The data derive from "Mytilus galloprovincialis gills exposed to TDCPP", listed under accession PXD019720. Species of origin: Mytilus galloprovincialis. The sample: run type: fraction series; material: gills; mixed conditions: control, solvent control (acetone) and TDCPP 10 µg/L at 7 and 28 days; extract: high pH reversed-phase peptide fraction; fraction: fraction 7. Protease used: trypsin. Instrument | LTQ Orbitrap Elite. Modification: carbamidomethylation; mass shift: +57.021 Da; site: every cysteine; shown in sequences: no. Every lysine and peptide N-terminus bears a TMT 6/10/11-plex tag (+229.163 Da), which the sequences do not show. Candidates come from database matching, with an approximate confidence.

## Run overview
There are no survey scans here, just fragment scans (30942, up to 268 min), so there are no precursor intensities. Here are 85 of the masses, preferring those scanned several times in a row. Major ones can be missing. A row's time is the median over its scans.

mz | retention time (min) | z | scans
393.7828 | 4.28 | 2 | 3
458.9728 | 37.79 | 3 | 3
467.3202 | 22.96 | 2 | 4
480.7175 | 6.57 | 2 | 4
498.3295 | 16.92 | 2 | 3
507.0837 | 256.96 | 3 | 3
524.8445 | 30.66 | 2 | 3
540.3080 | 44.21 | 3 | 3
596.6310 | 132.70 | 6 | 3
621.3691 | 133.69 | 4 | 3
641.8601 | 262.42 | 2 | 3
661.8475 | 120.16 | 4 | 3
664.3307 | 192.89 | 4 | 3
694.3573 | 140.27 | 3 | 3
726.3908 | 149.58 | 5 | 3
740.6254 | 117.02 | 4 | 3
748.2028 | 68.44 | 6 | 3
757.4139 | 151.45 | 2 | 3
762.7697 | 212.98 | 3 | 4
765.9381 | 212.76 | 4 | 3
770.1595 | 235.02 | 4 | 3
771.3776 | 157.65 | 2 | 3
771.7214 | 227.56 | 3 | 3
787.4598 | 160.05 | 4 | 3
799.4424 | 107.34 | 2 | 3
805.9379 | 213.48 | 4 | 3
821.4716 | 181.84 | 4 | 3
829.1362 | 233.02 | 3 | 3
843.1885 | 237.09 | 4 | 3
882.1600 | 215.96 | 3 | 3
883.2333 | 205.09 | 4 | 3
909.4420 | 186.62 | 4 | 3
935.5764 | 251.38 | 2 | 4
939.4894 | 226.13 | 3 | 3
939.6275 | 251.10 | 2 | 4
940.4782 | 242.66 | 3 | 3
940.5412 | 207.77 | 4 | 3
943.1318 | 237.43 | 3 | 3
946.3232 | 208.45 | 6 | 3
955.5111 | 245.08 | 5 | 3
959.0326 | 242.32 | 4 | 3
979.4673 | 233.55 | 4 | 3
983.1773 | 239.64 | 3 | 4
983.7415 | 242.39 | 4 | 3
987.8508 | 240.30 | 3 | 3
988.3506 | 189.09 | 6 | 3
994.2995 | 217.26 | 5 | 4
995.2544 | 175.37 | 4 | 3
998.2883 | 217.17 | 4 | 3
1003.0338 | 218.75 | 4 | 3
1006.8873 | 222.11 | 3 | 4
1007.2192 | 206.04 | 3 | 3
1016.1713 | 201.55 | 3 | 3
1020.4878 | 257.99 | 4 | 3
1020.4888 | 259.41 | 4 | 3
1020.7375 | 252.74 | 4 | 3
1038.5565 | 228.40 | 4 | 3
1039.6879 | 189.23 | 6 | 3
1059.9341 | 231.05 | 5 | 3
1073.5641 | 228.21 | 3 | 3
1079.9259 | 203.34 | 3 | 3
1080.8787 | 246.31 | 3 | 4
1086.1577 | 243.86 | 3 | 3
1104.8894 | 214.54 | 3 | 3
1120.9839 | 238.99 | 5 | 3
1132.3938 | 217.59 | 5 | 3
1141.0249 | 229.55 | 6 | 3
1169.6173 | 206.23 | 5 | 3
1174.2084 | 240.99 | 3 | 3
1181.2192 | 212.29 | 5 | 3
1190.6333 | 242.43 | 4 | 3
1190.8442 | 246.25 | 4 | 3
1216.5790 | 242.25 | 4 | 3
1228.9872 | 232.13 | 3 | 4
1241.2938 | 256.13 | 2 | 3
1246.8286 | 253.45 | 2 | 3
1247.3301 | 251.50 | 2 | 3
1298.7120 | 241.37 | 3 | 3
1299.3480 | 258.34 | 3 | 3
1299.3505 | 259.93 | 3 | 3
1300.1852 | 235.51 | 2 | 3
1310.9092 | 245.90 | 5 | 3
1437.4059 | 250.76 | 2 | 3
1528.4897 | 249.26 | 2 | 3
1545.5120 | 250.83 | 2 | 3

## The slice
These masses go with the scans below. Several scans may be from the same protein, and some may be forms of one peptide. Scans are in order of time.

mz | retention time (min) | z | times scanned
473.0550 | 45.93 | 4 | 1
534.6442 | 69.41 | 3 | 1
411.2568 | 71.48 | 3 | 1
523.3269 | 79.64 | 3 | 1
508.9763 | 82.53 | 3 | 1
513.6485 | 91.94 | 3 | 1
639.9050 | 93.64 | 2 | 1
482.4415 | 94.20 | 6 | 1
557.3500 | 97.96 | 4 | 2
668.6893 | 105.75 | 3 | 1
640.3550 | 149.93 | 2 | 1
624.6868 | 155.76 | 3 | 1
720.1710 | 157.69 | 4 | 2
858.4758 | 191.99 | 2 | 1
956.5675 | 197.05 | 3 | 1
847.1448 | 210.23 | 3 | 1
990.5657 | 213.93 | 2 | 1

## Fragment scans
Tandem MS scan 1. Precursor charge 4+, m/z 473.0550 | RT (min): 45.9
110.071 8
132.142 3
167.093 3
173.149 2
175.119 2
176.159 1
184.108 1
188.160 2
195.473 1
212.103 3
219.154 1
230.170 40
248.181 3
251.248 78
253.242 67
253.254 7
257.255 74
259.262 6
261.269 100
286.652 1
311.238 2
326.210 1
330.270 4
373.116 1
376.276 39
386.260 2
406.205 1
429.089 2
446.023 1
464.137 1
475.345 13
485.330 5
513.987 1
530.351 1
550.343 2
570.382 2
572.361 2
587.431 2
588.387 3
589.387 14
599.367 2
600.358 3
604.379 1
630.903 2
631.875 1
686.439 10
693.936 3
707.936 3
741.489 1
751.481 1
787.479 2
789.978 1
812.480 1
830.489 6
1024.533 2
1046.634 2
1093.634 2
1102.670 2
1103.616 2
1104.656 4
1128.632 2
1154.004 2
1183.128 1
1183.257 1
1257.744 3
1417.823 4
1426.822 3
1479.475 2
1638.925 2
Interpreted peaks: whole tag 230.17; y(1) 376.28; y(3) 589.39; y(2) 475.35; y(4) 686.44; y(6) 830.49; b(7)++ 707.94; y(3)-NH3 572.36; b(1) 587.43; y(6)-H2O 812.48
Best candidate: KKDGSPNVK (very strong, 99%)

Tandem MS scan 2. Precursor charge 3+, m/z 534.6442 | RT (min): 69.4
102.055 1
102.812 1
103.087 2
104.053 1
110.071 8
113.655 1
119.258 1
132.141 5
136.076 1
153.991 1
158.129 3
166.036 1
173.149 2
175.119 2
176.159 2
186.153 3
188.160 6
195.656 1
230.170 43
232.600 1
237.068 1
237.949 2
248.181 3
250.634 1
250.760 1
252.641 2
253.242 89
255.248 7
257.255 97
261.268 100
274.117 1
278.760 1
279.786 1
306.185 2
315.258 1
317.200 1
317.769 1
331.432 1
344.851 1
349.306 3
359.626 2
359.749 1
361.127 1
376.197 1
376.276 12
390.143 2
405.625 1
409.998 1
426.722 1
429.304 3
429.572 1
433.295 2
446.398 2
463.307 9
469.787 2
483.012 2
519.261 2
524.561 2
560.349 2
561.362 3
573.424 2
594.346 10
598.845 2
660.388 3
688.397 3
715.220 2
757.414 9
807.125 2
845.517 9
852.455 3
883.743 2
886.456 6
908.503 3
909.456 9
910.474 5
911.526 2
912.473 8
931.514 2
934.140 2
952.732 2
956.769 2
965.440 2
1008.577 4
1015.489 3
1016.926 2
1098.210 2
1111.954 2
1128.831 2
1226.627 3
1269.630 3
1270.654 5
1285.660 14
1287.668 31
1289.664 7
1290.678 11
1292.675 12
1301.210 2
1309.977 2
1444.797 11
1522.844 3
Interpreted peaks: whole tag 230.17; y(1) 376.28; y(3) 594.35; y(4) 757.41; y(2) 463.31; b(3) 845.52; y(5) 886.46; b(4) 1008.58; y(6) 1015.49; b(6) 1226.63; Imm-E 102.06; Imm-Y 136.08; Imm-M 104.05
Best candidate: KEEYMSK (strong, 90%)

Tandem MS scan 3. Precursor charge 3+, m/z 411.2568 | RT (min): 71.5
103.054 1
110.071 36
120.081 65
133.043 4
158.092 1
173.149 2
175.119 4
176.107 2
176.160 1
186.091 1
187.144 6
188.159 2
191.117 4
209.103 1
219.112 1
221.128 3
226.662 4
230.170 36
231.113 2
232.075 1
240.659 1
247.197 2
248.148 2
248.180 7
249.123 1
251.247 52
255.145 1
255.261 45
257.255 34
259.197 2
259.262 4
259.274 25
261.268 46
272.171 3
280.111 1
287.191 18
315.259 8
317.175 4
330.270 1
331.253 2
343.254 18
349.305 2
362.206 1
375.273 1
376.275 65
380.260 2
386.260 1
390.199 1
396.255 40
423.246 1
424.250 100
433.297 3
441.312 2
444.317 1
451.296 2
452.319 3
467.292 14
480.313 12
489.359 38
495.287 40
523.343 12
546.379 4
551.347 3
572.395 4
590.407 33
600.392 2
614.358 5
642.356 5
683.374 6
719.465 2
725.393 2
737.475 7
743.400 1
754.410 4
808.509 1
Interpreted peaks: b(2) 424.25; y(1) 376.28; Imm-F 120.08; a(2) 396.26; b(3) 495.29; y(2) 489.36; Imm-H 110.07; whole tag 230.17; y(3) 590.41; b(1) 287.19; a(3) 467.29; y(4) 737.48; a(4) 614.36; b(4) 642.36; int. AF-CO 191.12; y(3)-H2O 572.40; int. FT-CO 221.13; a(1) 259.20; y(4)-H2O 719.47; b(5)-H2O 725.39; b(3)++ 248.15; int. FT-H2O 231.11; int. FT 249.12; y(5) 808.51; int. HA 209.10; int. FTL 362.21; b(5) 743.40; int. AF 219.11
Best candidate: GHAFTLK (very strong, 99%)

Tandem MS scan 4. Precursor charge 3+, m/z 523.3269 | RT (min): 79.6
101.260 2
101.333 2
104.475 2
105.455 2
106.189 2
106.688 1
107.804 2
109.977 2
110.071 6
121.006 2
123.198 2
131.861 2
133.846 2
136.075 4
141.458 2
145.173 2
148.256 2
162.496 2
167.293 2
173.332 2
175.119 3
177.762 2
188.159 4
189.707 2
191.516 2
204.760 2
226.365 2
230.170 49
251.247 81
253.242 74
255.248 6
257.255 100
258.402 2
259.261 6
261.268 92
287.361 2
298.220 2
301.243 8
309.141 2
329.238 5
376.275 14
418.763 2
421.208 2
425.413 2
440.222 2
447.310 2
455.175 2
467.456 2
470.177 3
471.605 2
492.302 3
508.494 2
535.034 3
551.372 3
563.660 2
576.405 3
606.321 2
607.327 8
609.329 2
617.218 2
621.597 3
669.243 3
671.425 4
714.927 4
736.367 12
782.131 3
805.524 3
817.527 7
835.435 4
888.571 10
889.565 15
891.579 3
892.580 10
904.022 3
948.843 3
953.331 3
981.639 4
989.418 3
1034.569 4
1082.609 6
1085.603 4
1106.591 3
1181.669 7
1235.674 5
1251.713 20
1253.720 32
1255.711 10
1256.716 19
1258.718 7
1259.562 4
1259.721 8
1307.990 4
Interpreted peaks: whole tag 230.17; y(1) 376.28; b(4) 736.37; b(3) 607.33; a(1) 301.24; b(1) 329.24; Imm-Y 136.08; b(5) 835.44; b(2) 492.30
Best candidate: VYDEVKK (moderate, 75%); else something unlisted (very weak, 25%)

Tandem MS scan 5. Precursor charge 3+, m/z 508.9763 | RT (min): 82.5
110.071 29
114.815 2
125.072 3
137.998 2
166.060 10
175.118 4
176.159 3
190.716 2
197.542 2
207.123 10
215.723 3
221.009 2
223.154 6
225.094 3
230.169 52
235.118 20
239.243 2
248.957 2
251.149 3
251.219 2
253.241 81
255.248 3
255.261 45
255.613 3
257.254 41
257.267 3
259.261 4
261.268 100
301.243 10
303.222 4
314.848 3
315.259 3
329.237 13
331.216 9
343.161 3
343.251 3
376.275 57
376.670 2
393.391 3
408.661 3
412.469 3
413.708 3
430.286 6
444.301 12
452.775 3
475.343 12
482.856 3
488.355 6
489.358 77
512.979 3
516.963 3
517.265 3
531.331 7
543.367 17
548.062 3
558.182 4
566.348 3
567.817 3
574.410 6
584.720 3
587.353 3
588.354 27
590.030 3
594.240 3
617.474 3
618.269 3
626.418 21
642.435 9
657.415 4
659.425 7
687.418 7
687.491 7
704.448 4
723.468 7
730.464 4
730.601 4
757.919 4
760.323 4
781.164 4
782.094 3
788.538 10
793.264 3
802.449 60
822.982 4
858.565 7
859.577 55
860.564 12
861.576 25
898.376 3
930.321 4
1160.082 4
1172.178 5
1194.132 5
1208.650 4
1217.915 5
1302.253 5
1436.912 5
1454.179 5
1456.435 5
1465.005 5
Interpreted peaks: y(2) 489.36; b(6) 802.45; y(1) 376.28; whole tag 230.17; Imm-H 110.07; b(4) 588.35; y(3) 626.42; b(1) 329.24; a(1) 301.24; b(3) 531.33; y(4) 723.47; a(5) 659.43; b(5) 687.42; b(2) 430.29
Best candidate: VTTGVDPHIK (very strong, 99%)

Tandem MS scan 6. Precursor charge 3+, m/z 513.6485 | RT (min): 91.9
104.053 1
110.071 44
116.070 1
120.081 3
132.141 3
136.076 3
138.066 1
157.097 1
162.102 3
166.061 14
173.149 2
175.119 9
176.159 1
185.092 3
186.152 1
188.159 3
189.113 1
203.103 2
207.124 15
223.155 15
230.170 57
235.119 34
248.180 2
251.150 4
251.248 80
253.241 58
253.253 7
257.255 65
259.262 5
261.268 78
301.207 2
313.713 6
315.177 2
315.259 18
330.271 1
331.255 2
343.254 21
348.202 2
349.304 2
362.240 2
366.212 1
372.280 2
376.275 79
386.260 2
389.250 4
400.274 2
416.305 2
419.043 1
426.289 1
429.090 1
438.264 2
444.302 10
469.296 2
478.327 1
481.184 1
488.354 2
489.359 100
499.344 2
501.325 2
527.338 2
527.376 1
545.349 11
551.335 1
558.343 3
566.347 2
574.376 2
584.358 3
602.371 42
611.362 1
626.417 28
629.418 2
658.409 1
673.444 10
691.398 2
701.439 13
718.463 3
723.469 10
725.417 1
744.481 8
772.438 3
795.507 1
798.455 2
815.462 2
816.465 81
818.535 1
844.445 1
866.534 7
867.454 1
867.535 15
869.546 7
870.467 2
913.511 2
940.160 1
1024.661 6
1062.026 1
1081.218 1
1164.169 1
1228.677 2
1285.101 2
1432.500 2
Interpreted peaks: y(2) 489.36; b(6) 816.47; y(1) 376.28; whole tag 230.17; Imm-H 110.07; b(4) 602.37; int. PH 235.12; y(3) 626.42; b(1) 343.25; a(1) 315.26; int. HI-CO 223.16; int. PH-CO 207.12; b(5) 701.44; b(3) 545.35; y(4) 723.47; a(5) 673.44; b(2) 444.30; y(3)++ 313.71; int. HI 251.15; b(4)-H2O 584.36; int. TT-H2O 185.09; y(4)++ 362.24; a(4) 574.38; b(3)-H2O 527.34; b(6)-H2O 798.46; int. PHI 348.20; b(7) 913.51; a(2) 416.31; int. TT 203.10; b(2)-H2O 426.29; int. GV 157.10
Best candidate: ITTGVDPHIK (very strong, 99%)

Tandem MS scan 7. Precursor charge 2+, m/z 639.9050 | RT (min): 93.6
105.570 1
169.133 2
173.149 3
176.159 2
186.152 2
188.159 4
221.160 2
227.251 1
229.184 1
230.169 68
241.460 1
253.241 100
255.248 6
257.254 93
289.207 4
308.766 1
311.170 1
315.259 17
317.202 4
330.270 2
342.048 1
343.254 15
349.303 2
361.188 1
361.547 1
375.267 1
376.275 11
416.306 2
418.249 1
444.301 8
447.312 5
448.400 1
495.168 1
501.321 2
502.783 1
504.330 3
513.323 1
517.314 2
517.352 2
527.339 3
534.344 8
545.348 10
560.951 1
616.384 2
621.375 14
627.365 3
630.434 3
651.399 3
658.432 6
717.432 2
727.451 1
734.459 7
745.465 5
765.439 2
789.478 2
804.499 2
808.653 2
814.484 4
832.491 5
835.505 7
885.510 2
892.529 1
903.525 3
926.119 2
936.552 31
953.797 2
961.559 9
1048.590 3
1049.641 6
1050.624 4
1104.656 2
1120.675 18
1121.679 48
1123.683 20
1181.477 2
Interpreted peaks: whole tag 230.17; y(7) 936.55; a(1) 315.26; b(1) 343.25; y(4) 621.38; y(1) 376.28; b(3) 545.35; y(3) 534.34; b(2) 444.30; y(6) 835.51; y(5) 734.46; b(4) 658.43; b(5) 745.47; b(6) 832.49; y(2) 447.31; b(6)-H2O 814.48; a(4) 630.43; b(3)-H2O 527.34; b(7) 903.53; y(3)-NH3 517.31; a(2) 416.31; a(6) 804.50; a(3) 517.35; y(5)-NH3 717.43; b(5)-H2O 727.45
Best candidate: ITTLSSAK (very strong, 99%)
Likely interfering peptide: SPVNFQK [z=2] - y(2) 504.33; b(3) 513.32; b(4) 627.37; y(3) 651.40; y(4) 765.44; y(6) 961.56

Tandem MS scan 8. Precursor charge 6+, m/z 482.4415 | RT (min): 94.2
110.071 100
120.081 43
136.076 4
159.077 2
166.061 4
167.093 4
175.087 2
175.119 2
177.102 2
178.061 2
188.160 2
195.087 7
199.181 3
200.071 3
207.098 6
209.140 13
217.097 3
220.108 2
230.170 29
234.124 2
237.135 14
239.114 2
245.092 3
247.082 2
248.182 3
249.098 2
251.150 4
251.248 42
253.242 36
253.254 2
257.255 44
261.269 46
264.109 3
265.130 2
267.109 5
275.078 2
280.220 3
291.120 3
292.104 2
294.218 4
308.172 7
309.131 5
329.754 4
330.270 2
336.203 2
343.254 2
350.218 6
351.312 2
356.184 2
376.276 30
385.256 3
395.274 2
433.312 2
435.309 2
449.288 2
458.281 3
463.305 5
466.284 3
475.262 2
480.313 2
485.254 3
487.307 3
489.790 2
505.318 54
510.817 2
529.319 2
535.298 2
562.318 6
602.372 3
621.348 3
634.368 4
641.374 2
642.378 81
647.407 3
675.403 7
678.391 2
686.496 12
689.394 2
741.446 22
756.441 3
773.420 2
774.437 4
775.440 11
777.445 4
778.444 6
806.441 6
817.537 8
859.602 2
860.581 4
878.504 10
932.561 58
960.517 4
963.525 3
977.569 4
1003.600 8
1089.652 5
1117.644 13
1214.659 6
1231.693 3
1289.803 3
Interpreted peaks: Imm-H 110.07; y(3) 642.38; b(4) 932.56; y(2) 505.32; Imm-F 120.08; y(1) 376.28; whole tag 230.17; y(4) 741.45; int. VH 237.14; int. VH-CO 209.14; b(6) 1117.64; b(2) 686.50; y(5) 878.50; b(5) 1003.60; b(3) 817.54; int. GH 195.09; int. GHL 308.17; int. LVH 350.22; b(7)-NH3 1214.66; int. NGH 309.13; a(6) 1089.65; int. HLLV 463.31; int. HE 267.11; int. GH-CO 167.09; int. HL 251.15; b(1)++ 294.22; y(6) 977.57; y(8)++ 602.37; b(7) 1231.69; y(2)-H2O 487.31; y(11)++ 756.44; int. VHV 336.20; int. LVHV 449.29; int. HE-H2O 249.10; int. HE-CO 239.11
Best candidate: KVMDANNFNGHLLVHVHEK (very strong, 99%)

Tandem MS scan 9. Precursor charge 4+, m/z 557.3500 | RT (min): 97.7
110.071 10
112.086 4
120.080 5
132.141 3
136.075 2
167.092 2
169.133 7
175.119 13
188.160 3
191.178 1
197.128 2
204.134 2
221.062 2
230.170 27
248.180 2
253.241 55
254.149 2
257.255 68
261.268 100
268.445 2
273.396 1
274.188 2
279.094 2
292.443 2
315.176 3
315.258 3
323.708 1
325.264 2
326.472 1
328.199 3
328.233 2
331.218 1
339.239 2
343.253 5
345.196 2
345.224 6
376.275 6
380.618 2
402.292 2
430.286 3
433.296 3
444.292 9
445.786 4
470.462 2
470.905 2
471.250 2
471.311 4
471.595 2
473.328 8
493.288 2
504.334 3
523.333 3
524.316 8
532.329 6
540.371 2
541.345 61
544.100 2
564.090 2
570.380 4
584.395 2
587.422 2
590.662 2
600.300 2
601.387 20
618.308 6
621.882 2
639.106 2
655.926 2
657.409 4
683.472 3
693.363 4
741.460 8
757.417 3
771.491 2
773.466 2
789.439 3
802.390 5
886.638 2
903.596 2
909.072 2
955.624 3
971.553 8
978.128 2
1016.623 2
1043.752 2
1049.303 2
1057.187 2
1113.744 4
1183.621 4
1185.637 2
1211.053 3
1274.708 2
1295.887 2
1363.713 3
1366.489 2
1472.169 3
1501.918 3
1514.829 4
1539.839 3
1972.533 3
Interpreted peaks: y(5) 541.35; whole tag 230.17; y(1) 175.12; y(4) 444.29; y(7) 741.46; y(9) 971.55; y(5)-NH3 524.32; y(3) 345.22; y(11) 1183.62; Imm-R-NH3 112.09; y(3)-NH3 328.20; b(1) 587.42; b(3) 1043.75
Best candidate: KKVPDTESIPVGLR (very strong, 99%)

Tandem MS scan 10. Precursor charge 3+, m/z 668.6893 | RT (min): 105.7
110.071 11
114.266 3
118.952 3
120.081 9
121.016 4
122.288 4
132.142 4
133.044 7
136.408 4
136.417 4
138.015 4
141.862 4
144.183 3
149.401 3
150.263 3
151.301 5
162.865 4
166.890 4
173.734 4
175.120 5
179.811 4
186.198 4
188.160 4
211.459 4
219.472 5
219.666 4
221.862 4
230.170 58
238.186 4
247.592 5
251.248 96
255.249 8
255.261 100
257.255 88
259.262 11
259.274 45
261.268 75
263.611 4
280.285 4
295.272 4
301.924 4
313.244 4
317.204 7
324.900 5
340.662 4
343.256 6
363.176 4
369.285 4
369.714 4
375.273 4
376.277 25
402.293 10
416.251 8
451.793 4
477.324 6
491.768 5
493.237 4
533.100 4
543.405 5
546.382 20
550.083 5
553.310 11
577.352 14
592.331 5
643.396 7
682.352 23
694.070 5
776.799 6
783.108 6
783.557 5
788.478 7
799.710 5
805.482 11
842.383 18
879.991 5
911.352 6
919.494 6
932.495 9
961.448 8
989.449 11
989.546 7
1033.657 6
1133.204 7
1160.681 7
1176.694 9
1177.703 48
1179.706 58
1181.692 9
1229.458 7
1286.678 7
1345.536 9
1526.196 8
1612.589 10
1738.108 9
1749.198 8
Interpreted peaks: whole tag 230.17; y(1) 376.28; b(3) 682.35; y(3) 546.38; b(4) 842.38; b(2) 553.31; Imm-H 110.07; b(5) 989.45; Imm-F 120.08; b(1) 416.25; Imm-C(cam) 133.04; y(5) 788.48
Best candidate: WHECFVQNQGLK (strong, 90%)

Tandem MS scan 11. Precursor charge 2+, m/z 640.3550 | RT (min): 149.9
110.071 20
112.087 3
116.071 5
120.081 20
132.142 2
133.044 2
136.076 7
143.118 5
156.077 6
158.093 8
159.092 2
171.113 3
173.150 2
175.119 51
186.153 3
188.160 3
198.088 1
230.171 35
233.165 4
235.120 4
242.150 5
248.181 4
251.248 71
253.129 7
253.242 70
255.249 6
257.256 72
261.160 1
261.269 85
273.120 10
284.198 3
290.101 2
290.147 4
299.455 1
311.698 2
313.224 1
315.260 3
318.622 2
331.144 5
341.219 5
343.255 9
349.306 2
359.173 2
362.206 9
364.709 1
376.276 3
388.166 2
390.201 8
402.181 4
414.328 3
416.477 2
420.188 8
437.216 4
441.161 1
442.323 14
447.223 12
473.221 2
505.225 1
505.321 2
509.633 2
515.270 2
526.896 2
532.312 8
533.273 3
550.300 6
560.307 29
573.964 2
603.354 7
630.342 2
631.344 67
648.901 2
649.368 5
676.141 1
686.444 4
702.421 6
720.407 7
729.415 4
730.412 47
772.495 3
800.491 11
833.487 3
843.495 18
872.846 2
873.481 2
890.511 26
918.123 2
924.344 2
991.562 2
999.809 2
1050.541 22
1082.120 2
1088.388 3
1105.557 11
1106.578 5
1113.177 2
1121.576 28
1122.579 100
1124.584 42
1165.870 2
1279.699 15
Interpreted peaks: b(4) 631.34; y(1) 175.12; b(5) 730.41; whole tag 230.17; b(3) 560.31; y(8) 890.51; Imm-F 120.08; b(6) 843.50; p 1279.70; b(2) 447.22; y(2)-NH3 273.12; a(1) 362.21; a(3) 532.31; y(3)-NH3 420.19; y(1)-NH3 158.09; b(1) 390.20; y(6) 720.41; y(4) 550.30; a(5) 702.42; y(5) 649.37; int. GLA 242.15; int. GLAV 341.22; y(3) 437.22; y(2) 290.15; y(7) 833.49; int. LAV 284.20; Imm-R-NH3 112.09; y(4)-NH3 533.27; Imm-C(cam) 133.04; y(8)-NH3 873.48
Best candidate: CGLAVLFDR (very strong, 99%)

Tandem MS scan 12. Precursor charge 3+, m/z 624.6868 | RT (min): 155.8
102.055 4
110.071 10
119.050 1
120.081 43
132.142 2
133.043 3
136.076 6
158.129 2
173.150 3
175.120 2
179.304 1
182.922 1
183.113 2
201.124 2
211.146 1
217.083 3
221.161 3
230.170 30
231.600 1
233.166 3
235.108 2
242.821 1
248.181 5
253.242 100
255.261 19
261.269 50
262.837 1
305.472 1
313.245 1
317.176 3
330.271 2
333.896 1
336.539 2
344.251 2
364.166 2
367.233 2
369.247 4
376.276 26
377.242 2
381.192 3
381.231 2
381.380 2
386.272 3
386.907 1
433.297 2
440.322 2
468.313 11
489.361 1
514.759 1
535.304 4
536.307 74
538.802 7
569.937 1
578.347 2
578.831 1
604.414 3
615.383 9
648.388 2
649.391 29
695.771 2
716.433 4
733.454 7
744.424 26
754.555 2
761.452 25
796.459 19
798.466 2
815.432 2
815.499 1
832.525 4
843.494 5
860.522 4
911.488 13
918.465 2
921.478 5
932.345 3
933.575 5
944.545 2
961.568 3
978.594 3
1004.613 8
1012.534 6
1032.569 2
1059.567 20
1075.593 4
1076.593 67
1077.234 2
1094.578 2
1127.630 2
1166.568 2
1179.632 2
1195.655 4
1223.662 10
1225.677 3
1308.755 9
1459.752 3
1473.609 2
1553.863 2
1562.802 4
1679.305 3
Interpreted peaks: y(2) 536.31; b(7) 1076.59; Imm-F 120.08; whole tag 230.17; y(3) 649.39; b(4)-NH3 744.42; y(1) 376.28; b(4) 761.45; b(7)-NH3 1059.57; y(4) 796.46; y(5) 911.49; b(2)-NH3 468.31; b(8) 1223.66; b(3)-NH3 615.38; a(4) 733.45; b(7)++ 538.80; y(6) 1012.53; b(5)-NH3 843.49; a(6) 933.58; Imm-E 102.06; a(5) 832.53; b(5) 860.52; b(1) 386.27; b(6) 961.57; int. TD 217.08; Imm-C(cam) 133.04; a(3) 604.41; b(4)++ 381.23; int. VT-H2O 183.11; b(6)-NH3 944.55; y(7)-NH3 1094.58; int. VT 201.12
Best candidate: RVFEVTDFLCK (very strong, 99%)

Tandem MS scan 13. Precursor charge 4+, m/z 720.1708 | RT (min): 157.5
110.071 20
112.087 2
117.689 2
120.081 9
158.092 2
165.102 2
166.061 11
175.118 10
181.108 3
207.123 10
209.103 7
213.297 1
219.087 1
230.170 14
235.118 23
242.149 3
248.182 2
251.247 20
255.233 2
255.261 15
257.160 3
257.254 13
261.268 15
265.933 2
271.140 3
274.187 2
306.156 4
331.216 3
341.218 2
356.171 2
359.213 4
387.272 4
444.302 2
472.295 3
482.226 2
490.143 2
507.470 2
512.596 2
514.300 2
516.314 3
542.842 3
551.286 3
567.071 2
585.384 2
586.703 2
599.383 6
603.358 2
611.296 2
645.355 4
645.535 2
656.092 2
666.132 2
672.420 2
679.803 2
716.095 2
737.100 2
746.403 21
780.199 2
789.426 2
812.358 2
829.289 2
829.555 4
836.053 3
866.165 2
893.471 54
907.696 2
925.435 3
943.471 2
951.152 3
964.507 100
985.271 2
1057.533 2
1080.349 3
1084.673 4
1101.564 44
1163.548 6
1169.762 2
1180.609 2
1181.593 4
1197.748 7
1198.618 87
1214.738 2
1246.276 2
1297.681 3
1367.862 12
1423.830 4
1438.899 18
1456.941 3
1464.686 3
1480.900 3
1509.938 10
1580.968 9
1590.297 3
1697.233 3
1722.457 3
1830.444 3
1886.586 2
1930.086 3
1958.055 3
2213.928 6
Interpreted peaks: y(8) 964.51; y(10) 1198.62; y(7) 893.47; y(9) 1101.56; int. PH 235.12; y(6) 746.40; Imm-H 110.07; b(10) 1438.90; whole tag 230.17; b(9) 1367.86; y(1) 175.12; int. PH-CO 207.12; b(11) 1509.94; Imm-F 120.08; b(12) 1580.97; int. HA 209.10; b(7) 1197.75; b(7)++ 599.38; b(1) 359.21; y(3) 387.27; b(6) 1084.67; b(3) 829.56; int. PHA 306.16; y(5) 645.36; y(10)-NH3 1181.59; y(4) 516.31; y(9)++ 551.29; int. HA-CO 181.11; y(11) 1297.68; y(2)-NH3 257.16; b(6)++ 542.84; a(1) 331.22; int. GAAA 271.14; b(2) 472.30; int. IGA 242.15; y(1)-NH3 158.09; int. HAF 356.17; y(10)-H2O 1180.61; a(7) 1169.76; y(2) 274.19; Imm-R-NH3 112.09; a(2) 444.30
Best candidate: EIKPSAIIGAAAVPHAFTEEIVR (very strong, 99%)

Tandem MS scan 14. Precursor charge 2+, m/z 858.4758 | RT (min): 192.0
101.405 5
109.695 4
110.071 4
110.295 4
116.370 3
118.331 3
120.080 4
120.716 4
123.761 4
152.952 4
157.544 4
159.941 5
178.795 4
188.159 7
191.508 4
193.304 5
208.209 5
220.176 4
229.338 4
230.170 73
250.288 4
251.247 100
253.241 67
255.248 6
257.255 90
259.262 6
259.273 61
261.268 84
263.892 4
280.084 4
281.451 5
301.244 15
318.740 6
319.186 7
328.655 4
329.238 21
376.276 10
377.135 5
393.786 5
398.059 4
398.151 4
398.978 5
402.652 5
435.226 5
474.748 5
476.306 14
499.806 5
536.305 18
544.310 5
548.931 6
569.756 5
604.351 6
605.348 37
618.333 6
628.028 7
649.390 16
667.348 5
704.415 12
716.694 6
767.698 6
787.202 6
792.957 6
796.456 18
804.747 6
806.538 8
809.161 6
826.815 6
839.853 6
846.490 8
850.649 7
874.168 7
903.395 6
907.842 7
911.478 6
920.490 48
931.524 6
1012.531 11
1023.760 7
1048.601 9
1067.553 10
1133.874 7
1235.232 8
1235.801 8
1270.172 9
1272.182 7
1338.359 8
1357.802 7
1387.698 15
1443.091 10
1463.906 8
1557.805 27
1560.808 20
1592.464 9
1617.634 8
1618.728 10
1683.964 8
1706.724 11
Relative to scan 12, this peptide measures about 156.10 Da lighter. Recurring here: scan 12's y(1), y(2), y(3), y(4), y(5) and y(6). Moved by the same mass: scan 12's b(4) to 605.35 (b(3) here), b(5) to 704.42 (b(4) here), b(7) to 920.49 (b(6) here), b(8) to 1067.55 (b(7) here).
Interpreted peaks: whole tag 230.17; b(6) 920.49; b(3) 605.35; b(1) 329.24; y(4) 796.46; y(2) 536.31; y(3) 649.39; y(9) 1387.70; a(1) 301.24; b(2) 476.31; b(4) 704.42; y(6) 1012.53; b(7) 1067.55; y(1) 376.28; y(5) 911.48; Imm-F 120.08
Best candidate: VFEVTDFLCK (very strong, 99%)

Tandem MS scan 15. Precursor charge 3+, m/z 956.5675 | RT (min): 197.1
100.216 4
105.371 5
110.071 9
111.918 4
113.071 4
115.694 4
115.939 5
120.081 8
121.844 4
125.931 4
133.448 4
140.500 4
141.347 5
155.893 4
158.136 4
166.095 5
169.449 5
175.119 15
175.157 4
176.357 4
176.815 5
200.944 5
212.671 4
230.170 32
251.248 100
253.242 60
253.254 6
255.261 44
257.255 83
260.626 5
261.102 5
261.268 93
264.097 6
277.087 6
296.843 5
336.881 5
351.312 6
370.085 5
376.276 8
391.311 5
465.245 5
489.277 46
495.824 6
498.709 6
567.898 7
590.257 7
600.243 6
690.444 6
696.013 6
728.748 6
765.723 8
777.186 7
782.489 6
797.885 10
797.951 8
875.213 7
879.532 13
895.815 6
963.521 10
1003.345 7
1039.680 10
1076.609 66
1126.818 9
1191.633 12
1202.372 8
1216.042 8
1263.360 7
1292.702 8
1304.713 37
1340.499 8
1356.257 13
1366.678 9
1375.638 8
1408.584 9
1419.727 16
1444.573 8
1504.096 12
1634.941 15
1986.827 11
Interpreted peaks: y(9) 1076.61; y(4) 489.28; y(11) 1304.71; whole tag 230.17; y(12) 1419.73; y(1) 175.12; b(3) 879.53; y(10) 1191.63; y(8) 963.52; Imm-F 120.08; b(7)++ 782.49
Best candidate: KYEVLKDLDLFVLDNSIR (strong, 90%)

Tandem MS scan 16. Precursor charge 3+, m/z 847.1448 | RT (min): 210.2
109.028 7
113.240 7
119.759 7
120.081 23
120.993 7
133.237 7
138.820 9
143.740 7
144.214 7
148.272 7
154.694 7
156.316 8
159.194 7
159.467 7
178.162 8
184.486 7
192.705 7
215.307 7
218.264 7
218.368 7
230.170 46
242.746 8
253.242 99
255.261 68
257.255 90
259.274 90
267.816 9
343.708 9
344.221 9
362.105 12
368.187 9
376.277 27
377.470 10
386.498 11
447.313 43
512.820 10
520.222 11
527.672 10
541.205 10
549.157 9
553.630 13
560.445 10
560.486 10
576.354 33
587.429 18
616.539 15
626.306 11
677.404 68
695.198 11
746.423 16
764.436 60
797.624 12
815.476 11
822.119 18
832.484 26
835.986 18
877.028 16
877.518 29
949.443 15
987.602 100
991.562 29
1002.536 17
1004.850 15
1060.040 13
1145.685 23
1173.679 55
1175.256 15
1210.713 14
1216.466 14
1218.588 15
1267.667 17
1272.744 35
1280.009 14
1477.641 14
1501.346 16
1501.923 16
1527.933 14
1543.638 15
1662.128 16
Interpreted peaks: b(4) 987.60; y(4) 677.40; y(5) 764.44; b(5) 1173.68; whole tag 230.17; y(2) 447.31; b(6) 1272.74; y(3) 576.35; y(6) 877.52; y(7) 991.56; y(1) 376.28; a(5) 1145.69; Imm-F 120.08; b(1) 587.43; y(9) 1267.67; y(5)-H2O 746.42
Best candidate: KWVDWVFENLSTEAK (very strong, 99%)

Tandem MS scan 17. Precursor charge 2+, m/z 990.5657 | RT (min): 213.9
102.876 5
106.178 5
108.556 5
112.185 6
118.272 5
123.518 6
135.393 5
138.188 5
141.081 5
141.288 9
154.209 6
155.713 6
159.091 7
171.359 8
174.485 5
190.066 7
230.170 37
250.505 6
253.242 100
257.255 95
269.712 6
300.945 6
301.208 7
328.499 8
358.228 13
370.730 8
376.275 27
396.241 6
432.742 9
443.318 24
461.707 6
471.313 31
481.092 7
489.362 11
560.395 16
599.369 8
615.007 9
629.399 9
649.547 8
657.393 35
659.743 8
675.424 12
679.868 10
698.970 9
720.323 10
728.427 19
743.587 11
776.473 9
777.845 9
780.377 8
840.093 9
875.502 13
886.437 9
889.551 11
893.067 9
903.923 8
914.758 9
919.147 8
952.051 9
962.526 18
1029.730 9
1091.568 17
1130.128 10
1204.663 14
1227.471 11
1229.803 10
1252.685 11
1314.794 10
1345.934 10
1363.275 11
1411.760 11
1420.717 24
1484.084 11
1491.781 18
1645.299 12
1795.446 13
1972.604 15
Interpreted peaks: whole tag 230.17; b(4) 657.39; b(3) 471.31; y(1) 376.28; a(3) 443.32; b(11) 1420.72; b(5) 728.43; b(7) 962.53; b(12) 1491.78; b(8) 1091.57; y(3) 560.40; b(9) 1204.66; b(6) 875.50; b(2) 358.23; y(4) 675.42; y(6) 889.55; y(9) 1252.69; y(2) 489.36; a(4) 629.40; y(5) 776.47; Imm-W 159.09; b(1) 301.21
Best candidate: AGLWAFSEITDAIK (very strong, 99%)

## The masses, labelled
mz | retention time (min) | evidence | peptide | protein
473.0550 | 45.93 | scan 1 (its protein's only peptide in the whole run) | KKDGSPNVK | SWI/SNF complex subunit SMARCC2 (A0A8B6HBF3) (rests on one peptide)
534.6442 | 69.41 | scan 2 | KEEYMSK | EF-hand domain-containing protein (A0A8B6GHU1)
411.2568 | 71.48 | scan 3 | GHAFTLK | Malic enzyme (A0A8B6DP52)
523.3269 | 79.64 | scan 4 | VYDEVKK (uncertain) | EF-hand domain-containing protein (A0A8B6GHU1), if the peptide is right
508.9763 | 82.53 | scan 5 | VTTGVDPHIK | a variant or close relative of EF-hand domain-containing protein (A0A8B6GHU1)
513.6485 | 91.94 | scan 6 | ITTGVDPHIK | EF-hand domain-containing protein (A0A8B6GHU1)
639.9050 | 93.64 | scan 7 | ITTLSSAK | a variant or close relative of EF-hand domain-containing protein (A0A8B6GHU1)
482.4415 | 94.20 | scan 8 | KVMDANNFNGHLLVHVHEK | EF-hand domain-containing protein (A0A8B6GHU1)
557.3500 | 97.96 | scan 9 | KKVPDTESIPVGLR | EF-hand domain-containing protein (A0A8B6GHU1)
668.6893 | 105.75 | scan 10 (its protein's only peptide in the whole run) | WHECFVQNQGLK | Intraflagellar transport protein 22 homolog (A0A8B6GVU7) (rests on one peptide)
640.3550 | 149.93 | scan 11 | CGLAVLFDR | EF-hand domain-containing protein (A0A8B6GHU1)
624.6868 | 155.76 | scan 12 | RVFEVTDFLCK | EF-hand domain-containing protein (A0A8B6GHU1)
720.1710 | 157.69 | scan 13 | EIKPSAIIGAAAVPHAFTEEIVR | Malic enzyme (A0A8B6DP52)
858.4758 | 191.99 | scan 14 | VFEVTDFLCK | EF-hand domain-containing protein (A0A8B6GHU1)
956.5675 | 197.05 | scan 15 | KYEVLKDLDLFVLDNSIR | EF-hand domain-containing protein (A0A8B6GHU1)
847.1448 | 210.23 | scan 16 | KWVDWVFENLSTEAK | EF-hand domain-containing protein (A0A8B6GHU1)
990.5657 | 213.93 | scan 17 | AGLWAFSEITDAIK | a variant or close relative of EF-hand domain-containing protein (A0A8B6GHU1)

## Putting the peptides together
- Scans 2, 5, 6, 7, 8, 9, 11, 12, 14, 15, 16 and 17: 12 peptides of EF-hand domain-containing protein (MGAL_10B074860, A0A8B6GHU1) or of its close relatives. Scan 4 may belong here too.
- Scans 3 and 13: 2 peptides of Malic enzyme (MGAL_10B040490, A0A8B6DP52). These scans cover residues 67-73 and 412-434 of its 608 residues.